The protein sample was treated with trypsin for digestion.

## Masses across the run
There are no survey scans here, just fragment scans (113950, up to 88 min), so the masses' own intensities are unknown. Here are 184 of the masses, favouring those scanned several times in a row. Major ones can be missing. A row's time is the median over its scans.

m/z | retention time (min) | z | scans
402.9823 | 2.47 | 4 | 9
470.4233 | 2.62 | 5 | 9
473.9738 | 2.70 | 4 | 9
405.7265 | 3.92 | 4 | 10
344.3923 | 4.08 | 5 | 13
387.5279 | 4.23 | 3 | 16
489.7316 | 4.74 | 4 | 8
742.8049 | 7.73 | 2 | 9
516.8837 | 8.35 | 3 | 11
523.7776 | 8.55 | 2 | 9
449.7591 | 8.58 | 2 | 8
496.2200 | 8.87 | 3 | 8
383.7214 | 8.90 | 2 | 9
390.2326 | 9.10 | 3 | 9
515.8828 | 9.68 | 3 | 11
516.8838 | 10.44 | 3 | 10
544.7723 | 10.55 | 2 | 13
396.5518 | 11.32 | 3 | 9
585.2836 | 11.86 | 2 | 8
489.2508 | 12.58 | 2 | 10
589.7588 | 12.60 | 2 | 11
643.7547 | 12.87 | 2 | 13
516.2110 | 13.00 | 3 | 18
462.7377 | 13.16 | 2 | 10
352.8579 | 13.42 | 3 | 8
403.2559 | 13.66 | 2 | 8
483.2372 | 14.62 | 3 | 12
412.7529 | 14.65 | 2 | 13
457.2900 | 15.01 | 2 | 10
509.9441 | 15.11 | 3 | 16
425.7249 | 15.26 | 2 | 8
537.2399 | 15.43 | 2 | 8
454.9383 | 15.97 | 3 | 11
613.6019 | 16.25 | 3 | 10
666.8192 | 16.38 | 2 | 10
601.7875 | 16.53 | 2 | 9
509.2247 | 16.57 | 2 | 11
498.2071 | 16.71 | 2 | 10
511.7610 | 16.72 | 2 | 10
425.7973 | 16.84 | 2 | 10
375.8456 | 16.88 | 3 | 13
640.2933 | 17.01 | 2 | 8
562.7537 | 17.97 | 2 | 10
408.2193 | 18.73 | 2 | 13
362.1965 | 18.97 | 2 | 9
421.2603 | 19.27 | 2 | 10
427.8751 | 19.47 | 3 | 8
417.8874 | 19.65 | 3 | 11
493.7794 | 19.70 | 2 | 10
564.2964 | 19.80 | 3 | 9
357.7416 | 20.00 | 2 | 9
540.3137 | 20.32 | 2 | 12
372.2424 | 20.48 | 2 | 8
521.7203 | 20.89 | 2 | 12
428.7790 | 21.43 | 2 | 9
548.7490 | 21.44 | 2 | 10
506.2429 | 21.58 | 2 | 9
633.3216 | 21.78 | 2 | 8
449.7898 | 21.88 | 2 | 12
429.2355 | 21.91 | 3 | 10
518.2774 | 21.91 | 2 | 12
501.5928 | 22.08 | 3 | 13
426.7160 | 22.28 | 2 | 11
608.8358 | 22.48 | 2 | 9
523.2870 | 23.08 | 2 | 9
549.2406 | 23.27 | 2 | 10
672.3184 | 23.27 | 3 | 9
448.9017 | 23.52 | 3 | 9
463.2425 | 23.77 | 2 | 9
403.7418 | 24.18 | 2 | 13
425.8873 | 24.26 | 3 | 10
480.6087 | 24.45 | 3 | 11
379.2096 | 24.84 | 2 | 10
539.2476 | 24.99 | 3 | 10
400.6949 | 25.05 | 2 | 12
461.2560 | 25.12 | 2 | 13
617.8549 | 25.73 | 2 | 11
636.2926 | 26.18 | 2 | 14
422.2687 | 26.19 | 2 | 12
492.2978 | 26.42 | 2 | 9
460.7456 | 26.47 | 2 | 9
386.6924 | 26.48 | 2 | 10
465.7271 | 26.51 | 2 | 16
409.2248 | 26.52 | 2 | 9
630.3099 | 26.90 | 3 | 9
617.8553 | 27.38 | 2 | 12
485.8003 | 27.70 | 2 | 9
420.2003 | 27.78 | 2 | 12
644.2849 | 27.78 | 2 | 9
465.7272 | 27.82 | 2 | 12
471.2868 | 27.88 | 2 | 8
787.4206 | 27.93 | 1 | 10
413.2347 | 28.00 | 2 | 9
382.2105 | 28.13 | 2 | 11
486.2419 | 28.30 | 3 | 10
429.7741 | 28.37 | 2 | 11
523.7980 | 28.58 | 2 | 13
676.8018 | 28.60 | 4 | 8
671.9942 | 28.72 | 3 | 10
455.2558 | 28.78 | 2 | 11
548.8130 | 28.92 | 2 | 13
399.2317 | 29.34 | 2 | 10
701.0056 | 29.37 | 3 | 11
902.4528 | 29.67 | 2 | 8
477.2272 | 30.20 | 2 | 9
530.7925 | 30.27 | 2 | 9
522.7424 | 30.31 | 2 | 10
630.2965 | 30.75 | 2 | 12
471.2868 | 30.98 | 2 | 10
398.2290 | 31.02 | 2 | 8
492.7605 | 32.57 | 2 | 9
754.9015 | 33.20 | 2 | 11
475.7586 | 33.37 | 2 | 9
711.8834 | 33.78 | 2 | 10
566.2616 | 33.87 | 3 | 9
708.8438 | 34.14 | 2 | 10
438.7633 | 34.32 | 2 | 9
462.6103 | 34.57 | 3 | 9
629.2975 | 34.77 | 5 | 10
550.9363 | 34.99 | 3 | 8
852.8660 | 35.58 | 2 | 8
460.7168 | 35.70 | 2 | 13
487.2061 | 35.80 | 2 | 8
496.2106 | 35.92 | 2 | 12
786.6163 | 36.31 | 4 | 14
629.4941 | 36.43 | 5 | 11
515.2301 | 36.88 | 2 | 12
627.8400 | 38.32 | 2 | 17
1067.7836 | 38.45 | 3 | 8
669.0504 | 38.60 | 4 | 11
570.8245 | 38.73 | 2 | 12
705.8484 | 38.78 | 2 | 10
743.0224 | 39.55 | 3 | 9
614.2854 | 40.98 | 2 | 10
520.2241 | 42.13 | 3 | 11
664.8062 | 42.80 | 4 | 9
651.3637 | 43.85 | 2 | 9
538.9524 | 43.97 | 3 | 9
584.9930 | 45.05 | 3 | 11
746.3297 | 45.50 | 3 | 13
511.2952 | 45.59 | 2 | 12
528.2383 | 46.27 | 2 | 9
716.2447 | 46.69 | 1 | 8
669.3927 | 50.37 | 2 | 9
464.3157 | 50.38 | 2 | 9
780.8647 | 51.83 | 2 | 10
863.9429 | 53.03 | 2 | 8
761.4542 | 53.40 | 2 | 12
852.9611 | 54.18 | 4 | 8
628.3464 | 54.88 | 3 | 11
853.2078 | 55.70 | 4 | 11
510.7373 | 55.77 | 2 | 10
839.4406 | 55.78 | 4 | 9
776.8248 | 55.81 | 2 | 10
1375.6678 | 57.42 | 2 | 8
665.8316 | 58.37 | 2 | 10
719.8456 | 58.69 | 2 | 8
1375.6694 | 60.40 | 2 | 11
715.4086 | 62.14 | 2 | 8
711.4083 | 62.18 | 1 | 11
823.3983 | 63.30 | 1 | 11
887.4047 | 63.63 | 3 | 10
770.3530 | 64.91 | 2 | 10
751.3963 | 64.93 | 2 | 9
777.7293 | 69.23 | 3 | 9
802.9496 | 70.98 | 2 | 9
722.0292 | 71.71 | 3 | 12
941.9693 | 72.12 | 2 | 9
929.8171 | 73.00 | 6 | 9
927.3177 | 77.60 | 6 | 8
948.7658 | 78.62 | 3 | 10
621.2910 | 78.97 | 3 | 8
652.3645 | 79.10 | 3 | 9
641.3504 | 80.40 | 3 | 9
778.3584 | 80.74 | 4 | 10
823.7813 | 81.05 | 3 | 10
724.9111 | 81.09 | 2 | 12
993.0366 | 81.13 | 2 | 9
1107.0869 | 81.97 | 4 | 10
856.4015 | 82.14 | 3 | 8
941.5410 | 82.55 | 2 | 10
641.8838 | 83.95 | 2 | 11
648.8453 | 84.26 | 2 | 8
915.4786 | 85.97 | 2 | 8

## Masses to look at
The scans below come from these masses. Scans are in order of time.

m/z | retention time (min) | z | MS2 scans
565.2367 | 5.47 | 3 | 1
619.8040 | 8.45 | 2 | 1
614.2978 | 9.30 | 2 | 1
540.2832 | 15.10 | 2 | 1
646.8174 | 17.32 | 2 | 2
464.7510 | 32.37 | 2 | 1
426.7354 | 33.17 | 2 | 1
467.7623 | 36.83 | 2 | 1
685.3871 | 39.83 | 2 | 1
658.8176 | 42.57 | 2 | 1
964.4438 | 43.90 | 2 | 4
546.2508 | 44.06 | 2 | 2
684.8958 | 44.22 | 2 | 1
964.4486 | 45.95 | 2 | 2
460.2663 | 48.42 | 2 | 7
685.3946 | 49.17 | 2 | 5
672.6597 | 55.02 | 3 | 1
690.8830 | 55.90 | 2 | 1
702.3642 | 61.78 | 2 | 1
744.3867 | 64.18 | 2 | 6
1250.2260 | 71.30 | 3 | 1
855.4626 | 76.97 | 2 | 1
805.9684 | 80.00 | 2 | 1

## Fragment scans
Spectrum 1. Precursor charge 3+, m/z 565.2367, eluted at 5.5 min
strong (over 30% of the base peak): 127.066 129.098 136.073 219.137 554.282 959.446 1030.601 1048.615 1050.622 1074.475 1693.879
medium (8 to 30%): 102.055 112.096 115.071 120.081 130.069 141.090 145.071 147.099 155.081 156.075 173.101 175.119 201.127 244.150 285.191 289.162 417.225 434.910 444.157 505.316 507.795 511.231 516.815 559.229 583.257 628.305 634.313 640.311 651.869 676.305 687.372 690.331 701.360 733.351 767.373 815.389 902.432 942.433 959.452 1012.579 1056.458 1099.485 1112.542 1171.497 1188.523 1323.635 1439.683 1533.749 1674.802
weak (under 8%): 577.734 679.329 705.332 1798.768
ID: GGNNYNN[Deamidated]GSNFHQNR (prob. 90%)
Fragment annotation: y1 175.119; y2 289.162; y3 417.225; y4 554.282; y5 701.360; y6 815.389; y7 902.432; y8 959.446; y9 1074.475; y10 1188.523; y11^2+ 676.305; y8-NH3 942.433; y9-H2O 1056.458; y10-NH3 1171.497; parent-H2O^3+ 559.229; F immonium 120.081; Y immonium 136.073

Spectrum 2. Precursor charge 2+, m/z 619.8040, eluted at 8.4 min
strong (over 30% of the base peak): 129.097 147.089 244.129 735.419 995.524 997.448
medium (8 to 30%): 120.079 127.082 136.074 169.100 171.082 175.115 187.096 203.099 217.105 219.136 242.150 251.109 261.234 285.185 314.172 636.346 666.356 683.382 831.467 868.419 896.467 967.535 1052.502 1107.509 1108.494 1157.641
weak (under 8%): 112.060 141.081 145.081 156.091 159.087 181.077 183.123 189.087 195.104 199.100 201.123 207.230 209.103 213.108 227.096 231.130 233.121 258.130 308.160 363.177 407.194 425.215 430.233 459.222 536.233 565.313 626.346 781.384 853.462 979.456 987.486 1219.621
ID: LQESDQISYR (prob. 99%)
Fragment annotation: y3 425.215; y5 666.356; y6 781.384; y7 868.419; y8 997.448; b2 242.150; y8-H2O 979.456; y9-H2O 1107.509; y9-NH3 1108.494; Y immonium 136.074

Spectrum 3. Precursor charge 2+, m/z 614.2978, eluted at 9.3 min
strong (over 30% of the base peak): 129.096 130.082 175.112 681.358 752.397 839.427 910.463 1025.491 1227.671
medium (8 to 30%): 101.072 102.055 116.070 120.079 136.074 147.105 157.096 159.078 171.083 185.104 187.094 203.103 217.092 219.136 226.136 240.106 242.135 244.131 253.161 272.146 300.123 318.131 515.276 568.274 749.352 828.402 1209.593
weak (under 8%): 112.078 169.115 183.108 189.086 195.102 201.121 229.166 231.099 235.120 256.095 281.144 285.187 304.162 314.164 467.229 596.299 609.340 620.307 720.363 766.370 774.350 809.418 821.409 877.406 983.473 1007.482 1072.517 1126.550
ID: TTDASALTYER (prob. 99%)
Fragment annotation: y2 304.162; y3 467.229; y4 568.274; y5 681.358; y6 752.397; y7 839.427; y8 910.463; y9 1025.491; y10 1126.550; b2 203.103; b3 318.131; y9-H2O 1007.482; b3-H2O 300.123; E immonium 102.055; Y immonium 136.074

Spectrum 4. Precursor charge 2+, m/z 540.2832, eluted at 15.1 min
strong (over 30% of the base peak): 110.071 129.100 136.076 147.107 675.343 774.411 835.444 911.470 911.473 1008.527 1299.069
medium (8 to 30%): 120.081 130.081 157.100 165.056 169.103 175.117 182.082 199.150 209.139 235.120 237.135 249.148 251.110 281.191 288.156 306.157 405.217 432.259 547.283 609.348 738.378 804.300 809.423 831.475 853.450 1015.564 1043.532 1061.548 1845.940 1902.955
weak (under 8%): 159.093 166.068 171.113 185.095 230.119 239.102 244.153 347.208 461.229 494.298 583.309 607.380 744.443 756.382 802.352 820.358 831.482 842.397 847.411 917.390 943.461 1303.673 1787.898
ID: APHVQDGSIR (prob. 99%)
Fragment annotation: y1 175.117; y4 432.259; y5 547.283; y6 675.343; y7 774.411; y8 911.470; y9 1008.527; b3 306.157; H immonium 110.071

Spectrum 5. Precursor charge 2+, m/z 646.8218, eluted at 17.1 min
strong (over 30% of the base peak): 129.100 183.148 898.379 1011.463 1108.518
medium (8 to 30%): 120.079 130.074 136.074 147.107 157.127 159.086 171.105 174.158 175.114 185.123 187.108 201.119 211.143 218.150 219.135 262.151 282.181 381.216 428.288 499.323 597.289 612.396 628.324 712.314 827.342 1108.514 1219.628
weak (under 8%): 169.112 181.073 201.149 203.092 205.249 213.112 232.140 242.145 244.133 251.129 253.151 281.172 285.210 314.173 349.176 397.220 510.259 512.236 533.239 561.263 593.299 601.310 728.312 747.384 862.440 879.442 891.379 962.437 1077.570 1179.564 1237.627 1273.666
ID: LAPLADDSEYAK (prob. 99%)
Fragment annotation: y2 218.150; y3 381.216; y4 510.259; y5 597.289; y6 712.314; y7 827.342; y8 898.379; y9 1011.463; y10 1108.514; b3 282.181; int. PLADD 512.236; Y immonium 136.074

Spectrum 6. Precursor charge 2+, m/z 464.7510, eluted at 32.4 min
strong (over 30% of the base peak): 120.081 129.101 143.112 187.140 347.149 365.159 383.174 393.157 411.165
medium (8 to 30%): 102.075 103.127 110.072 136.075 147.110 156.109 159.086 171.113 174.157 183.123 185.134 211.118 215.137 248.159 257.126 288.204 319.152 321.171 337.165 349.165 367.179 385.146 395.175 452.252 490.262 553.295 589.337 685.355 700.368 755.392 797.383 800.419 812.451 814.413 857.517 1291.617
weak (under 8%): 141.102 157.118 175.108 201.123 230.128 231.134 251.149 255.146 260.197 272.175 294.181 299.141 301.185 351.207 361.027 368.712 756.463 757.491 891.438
ID: LNFTGFTK picked at isotope +1 (prob. 90%)
Fragment annotation: y1 147.110; y2 248.159; y4 452.252; y5 553.295; y6 700.368; y7 814.413; y1-H2O 129.101; y2-NH3 231.134; y7-NH3 797.383; F immonium 120.081

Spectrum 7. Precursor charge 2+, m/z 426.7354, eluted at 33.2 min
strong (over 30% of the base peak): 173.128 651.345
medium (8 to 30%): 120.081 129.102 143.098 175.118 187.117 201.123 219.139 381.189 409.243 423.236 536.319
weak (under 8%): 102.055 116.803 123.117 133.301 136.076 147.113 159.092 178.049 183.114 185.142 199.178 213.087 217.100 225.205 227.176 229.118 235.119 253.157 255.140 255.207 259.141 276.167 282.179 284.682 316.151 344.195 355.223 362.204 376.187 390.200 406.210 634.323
ID: SIDIFTR picked at isotope +1 (prob. 99%)
Fragment annotation: y1 175.118; y2 276.167; y3 423.236; y4 536.319; y5 651.345; b2 201.123; b3 316.151; y2-NH3 259.141; y3-NH3 406.210; y5-NH3 634.323; b2-H2O 183.114; a2 173.128; int. ID 229.118; int. DIF 376.187; F immonium 120.081

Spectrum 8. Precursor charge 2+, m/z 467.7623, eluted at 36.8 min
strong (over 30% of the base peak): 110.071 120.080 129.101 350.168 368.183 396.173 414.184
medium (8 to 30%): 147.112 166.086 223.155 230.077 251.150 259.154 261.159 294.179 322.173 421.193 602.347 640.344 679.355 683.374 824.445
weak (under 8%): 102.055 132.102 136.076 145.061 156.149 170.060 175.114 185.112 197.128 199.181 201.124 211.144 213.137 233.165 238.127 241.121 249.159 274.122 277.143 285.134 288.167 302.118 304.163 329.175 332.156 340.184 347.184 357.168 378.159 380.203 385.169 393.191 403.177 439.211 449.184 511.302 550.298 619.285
ID: HLFLEFK picked at isotope +1 (prob. 45%) / something unlisted (prob. 55%)
Fragment annotation: y1 147.112; y2 294.179; y5 683.374; b2 251.150; b4 511.302; b5 640.344; y1-H2O 129.101; b3-H2O 380.203; a2 223.155; E immonium 102.055; H immonium 110.071; F immonium 120.080

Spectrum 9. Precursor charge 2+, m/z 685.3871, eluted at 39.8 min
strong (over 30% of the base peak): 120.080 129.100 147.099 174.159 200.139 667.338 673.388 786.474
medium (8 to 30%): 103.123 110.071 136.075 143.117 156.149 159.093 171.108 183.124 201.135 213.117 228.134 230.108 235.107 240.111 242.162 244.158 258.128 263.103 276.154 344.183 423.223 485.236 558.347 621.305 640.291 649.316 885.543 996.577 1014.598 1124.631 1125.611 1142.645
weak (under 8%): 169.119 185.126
ID: NLQEVLN[Deamidated]GQIIK (prob. 80%) / something unlisted (prob. 20%)
Fragment annotation: y6 673.388; y7 786.474; y8 885.543; y9 1014.598; y10 1142.645; b2 228.134; b4 485.236; y9-H2O 996.577; y10-H2O 1124.631; y10-NH3 1125.611; a2 200.139

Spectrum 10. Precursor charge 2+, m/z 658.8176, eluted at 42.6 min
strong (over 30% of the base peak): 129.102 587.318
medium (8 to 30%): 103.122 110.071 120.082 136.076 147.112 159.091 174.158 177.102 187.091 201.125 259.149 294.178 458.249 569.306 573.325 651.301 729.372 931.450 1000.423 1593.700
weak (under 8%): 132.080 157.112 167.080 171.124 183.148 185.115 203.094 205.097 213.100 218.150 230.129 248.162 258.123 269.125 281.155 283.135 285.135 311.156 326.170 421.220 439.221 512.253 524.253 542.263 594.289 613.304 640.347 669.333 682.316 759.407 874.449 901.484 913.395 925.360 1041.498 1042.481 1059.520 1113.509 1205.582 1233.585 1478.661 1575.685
ID: AWQGDWPLDTK (prob. 90%)
Fragment annotation: y1 147.112; y2 248.162; y5 573.325; y6 759.407; y8 931.450; y9 1059.520; b2 258.123; y1-H2O 129.102; y9-H2O 1041.498; y9-NH3 1042.481; a2 230.129; W immonium 159.091

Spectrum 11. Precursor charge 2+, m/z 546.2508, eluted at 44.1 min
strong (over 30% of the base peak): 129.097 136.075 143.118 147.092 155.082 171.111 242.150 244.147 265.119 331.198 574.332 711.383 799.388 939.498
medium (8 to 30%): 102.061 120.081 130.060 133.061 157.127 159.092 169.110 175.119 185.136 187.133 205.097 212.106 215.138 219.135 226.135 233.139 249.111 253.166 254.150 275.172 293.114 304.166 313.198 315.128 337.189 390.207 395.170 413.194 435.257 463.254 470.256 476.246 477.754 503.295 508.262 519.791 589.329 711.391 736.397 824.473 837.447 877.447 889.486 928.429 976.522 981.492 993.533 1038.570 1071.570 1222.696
ID: YESGFFWR (prob. 95%)
Fragment annotation: y1 175.119; y3 508.262; y6 799.388; y7 928.429; b2 293.114; a2 265.119; F immonium 120.081; Y immonium 136.075; W immonium 159.092

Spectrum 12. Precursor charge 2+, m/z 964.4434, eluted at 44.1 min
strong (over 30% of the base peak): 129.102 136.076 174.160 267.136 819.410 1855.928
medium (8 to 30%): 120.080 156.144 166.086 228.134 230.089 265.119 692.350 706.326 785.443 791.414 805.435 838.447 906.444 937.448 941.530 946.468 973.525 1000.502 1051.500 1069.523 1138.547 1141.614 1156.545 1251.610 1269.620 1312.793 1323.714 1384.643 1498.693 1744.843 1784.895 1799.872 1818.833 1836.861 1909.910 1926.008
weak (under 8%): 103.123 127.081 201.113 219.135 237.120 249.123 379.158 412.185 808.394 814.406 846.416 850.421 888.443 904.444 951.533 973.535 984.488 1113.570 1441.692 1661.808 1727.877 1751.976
ID: GPSQAQHISYSLDGGYTF (prob. 99%)
Fragment annotation: y1 166.086; y2 267.136; b7 706.326; b8 819.410; b9 906.444; b10 1069.523; b11 1156.545; b12 1269.620; b13 1384.643; b14 1441.692; b15 1498.693; y2-H2O 249.123; y3-H2O 412.185; b9-H2O 888.443; b10-H2O 1051.500; b12-H2O 1251.610; a8 791.414; F immonium 120.080; Y immonium 136.076

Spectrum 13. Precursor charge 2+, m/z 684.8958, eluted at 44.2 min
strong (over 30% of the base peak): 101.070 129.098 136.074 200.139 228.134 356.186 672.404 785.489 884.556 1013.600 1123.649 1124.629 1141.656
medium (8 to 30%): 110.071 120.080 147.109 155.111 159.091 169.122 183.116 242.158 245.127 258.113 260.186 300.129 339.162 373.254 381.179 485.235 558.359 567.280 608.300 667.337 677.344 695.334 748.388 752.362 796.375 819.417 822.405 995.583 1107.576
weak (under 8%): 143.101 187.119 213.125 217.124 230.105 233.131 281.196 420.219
ID: NLQEVLNGQIIK (prob. 99%)
Fragment annotation: y5 558.359; y6 672.404; y7 785.489; y8 884.556; y9 1013.600; y10 1141.656; b2 228.134; b4 485.235; y9-H2O 995.583; y10-H2O 1123.649; y10-NH3 1124.629; b3-NH3 339.162; b5-NH3 567.280; a2 200.139; int. NGQ 300.129; Q immonium 101.070

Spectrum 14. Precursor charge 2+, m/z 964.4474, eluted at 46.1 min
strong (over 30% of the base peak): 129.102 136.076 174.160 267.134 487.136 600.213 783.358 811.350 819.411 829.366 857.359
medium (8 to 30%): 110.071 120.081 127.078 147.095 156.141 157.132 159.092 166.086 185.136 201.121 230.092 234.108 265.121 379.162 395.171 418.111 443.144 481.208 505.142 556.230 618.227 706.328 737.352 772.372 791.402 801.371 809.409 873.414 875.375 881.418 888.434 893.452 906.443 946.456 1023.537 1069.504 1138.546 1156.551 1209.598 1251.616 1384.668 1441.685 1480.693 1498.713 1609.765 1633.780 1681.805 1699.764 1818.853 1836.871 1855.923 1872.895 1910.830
The same precursor as scan 12, but 2 min later. Shared peaks include scan 12's b9, b10, b11, b13, b14, b15, y1 and y2.
ID: GPSQAQHISYSLDGGYTF (prob. 99%)
Fragment annotation: y1 166.086; y2 267.134; b7 706.328; b8 819.411; b9 906.443; b10 1069.504; b11 1156.551; b13 1384.668; b14 1441.685; b15 1498.713; b9-H2O 888.434; b11-H2O 1138.546; b12-H2O 1251.616; b15-H2O 1480.693; int. GGYT 379.162; H immonium 110.071; F immonium 120.081; Y immonium 136.076

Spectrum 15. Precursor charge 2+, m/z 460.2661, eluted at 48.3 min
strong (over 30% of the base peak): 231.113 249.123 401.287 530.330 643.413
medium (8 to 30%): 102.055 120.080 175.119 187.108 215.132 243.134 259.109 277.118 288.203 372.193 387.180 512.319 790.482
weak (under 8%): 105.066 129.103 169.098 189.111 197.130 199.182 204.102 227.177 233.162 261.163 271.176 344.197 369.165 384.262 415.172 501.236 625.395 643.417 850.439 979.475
ID: EFLELIR (prob. 95%)
Fragment annotation: y1 175.119; y2 288.203; y3 401.287; y4 530.330; y5 643.413; y6 790.482; b2 277.118; y2-NH3 271.176; y3-NH3 384.262; y4-H2O 512.319; b2-H2O 259.109; b3-H2O 372.193; b4-H2O 501.236; a1 102.055; a2 249.123; int. LI-CO 199.182; int. LI 227.177; int. LE 243.134; F immonium 120.080

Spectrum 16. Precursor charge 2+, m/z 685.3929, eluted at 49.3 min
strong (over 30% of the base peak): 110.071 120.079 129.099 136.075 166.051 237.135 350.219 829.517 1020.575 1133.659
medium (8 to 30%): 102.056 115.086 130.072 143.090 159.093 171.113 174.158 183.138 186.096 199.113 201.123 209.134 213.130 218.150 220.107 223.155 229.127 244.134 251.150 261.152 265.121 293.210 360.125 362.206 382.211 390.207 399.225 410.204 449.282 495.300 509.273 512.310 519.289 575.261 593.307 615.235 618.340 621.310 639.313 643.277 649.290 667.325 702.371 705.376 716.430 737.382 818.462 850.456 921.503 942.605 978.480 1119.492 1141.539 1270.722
ID: VHLVAIDIFTNK (prob. 99%)
Fragment annotation: y2 261.152; y3 362.206; y4 509.273; y6 737.382; y7 850.456; y8 921.503; y9 1020.575; y10 1133.659; y11 1270.722; b2 237.135; b3 350.219; b4 449.282; y2-NH3 244.134; int. VAID 399.225; H immonium 110.071; F immonium 120.079

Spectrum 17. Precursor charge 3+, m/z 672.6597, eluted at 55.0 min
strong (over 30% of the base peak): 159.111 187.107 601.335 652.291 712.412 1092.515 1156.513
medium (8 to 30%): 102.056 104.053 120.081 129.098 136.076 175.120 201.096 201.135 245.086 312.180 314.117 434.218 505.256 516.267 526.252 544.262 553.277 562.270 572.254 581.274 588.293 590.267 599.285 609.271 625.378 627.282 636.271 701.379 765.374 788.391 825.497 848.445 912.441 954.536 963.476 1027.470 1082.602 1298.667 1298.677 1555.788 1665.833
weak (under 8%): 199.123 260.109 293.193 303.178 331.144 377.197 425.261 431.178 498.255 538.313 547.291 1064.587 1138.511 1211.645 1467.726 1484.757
ID: EAMQAWSEQELSSLIHR picked at isotope +1 (prob. 99%)
Fragment annotation: y1 175.120; y2 312.180; y3 425.261; y5 625.378; y6 712.412; y7 825.497; y8 954.536; y9 1082.602; y10 1211.645; y11 1298.667; y12 1484.757; y13 1555.788; y9-H2O 1064.587; y12-NH3 1467.726; y14-H2O 1665.833; b3-H2O 314.117; a1 102.056; int. AMQ 331.144; M immonium 104.053

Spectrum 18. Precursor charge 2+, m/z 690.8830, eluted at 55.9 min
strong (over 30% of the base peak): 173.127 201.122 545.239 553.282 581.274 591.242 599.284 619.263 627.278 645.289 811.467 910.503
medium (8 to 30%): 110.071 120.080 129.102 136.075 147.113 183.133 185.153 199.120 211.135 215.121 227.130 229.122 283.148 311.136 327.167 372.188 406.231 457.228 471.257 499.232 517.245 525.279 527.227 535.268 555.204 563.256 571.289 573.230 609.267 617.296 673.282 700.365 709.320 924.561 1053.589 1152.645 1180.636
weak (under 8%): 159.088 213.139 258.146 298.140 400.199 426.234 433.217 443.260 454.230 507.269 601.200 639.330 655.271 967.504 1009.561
ID: SLGNVPLFFTSAK (prob. 99%)
Fragment annotation: y1 147.113; y4 406.231; y6 700.365; y8 910.503; y11 1180.636; b2 201.122; b3 258.146; b4 372.188; b5 471.257; y1-H2O 129.102; b5-NH3 454.230; a2 173.127; a5 443.260; F immonium 120.080

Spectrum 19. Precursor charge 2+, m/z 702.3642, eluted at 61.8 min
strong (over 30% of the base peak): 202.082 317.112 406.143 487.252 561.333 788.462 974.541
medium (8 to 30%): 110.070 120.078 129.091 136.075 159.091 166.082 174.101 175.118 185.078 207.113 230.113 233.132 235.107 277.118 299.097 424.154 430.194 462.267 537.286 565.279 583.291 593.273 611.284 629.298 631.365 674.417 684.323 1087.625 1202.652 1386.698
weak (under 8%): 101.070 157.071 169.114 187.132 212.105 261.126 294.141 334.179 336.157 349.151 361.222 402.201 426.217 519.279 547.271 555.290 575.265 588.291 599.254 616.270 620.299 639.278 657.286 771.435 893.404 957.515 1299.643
ID: NSDLWNLVTSVR (prob. 99%)
Fragment annotation: y1 175.118; y3 361.222; y4 462.267; y5 561.333; y6 674.417; y7 788.462; y8 974.541; y9 1087.625; y10 1202.652; b2 202.082; b3 317.112; b4 430.194; b5 616.270; y7-NH3 771.435; y8-NH3 957.515; b3-H2O 299.097; b5-NH3 599.254; a4 402.201; W immonium 159.091

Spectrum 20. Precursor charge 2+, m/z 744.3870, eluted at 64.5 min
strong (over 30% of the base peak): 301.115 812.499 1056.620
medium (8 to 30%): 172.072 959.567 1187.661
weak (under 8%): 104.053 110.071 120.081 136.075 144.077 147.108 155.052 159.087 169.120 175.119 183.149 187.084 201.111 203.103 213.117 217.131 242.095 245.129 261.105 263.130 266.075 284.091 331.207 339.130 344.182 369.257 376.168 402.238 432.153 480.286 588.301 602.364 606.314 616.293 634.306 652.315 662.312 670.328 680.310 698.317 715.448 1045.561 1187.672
ID: NGEMPFPISLAVGR (prob. 99%)
Fragment annotation: y1 175.119; y3 331.207; y6 602.364; y7 715.448; y8 812.499; y9 959.567; y9^2+ 480.286; y10 1056.620; y11 1187.661; b2 172.072; b3 301.115; b4 432.153; b3-NH3 284.091; a2 144.077; int. PF-CO 217.131; int. PF 245.129; int. MPF 376.168; M immonium 104.053; F immonium 120.081

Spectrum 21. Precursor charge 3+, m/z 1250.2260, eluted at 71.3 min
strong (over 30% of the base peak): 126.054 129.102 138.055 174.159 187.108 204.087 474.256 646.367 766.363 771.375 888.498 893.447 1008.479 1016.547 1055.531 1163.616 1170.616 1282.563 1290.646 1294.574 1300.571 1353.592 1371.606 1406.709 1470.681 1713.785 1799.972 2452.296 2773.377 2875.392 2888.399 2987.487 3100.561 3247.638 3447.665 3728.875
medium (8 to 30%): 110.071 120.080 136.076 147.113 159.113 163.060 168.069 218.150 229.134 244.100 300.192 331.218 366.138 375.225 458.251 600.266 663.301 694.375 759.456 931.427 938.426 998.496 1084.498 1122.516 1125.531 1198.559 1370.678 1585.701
ID: unidentified

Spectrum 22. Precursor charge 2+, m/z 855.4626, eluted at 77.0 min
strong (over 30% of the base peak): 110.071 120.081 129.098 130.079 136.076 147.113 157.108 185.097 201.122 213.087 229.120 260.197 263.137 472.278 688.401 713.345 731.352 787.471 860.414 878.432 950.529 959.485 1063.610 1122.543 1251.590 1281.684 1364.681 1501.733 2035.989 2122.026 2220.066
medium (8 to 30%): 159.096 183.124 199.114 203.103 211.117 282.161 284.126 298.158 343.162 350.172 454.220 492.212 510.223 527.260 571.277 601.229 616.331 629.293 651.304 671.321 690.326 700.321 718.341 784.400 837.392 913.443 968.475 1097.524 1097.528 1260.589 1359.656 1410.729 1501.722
ID: LSVESMLYVGTILER (prob. 99%)
Fragment annotation: y6 688.401; y7 787.471; y8 950.529; y9 1063.610; y11 1281.684; y12 1410.729; b2 201.122; y1-H2O 157.108; b6-H2O 629.293; Y immonium 136.076

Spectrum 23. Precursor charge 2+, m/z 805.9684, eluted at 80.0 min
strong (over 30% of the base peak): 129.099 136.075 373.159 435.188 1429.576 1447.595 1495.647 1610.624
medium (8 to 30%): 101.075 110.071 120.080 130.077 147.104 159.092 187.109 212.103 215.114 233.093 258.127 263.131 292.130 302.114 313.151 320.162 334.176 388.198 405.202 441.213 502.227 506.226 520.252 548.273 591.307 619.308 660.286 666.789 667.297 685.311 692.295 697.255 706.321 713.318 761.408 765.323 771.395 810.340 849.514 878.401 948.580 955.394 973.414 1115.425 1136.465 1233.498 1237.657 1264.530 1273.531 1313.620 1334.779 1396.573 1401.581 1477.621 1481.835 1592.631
ID: KFSADIVTLFDLIK picked at isotope +1 (prob. 70%) / something unlisted (prob. 30%)
Fragment annotation: y7 849.514; y8 948.580; y12 1334.779; y13 1481.835; b11 1237.657; F immonium 120.080

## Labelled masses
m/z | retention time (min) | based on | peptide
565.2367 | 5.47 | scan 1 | GGNNYNN[Deamidated]GSNFHQNR
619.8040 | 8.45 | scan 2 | LQESDQISYR
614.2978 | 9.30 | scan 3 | TTDASALTYER
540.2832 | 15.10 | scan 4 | APHVQDGSIR
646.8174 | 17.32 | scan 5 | LAPLADDSEYAK
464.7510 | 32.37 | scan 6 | LNFTGFTK picked at isotope +1
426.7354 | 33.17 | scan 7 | SIDIFTR picked at isotope +1
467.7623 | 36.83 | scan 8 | HLFLEFK picked at isotope +1 (only a guess)
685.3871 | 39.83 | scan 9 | NLQEVLN[Deamidated]GQIIK (uncertain)
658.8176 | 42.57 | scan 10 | AWQGDWPLDTK
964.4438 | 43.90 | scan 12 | GPSQAQHISYSLDGGYTF
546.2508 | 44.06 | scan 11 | YESGFFWR
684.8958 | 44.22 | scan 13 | NLQEVLNGQIIK
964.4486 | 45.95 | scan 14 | GPSQAQHISYSLDGGYTF
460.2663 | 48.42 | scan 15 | EFLELIR
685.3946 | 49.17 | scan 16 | VHLVAIDIFTNK
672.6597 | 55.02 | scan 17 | EAMQAWSEQELSSLIHR picked at isotope +1
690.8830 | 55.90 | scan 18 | SLGNVPLFFTSAK
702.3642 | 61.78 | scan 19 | NSDLWNLVTSVR
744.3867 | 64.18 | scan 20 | NGEMPFPISLAVGR
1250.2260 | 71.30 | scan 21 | unlabelled
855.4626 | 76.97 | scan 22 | LSVESMLYVGTILER
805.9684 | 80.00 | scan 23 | KFSADIVTLFDLIK picked at isotope +1 (uncertain)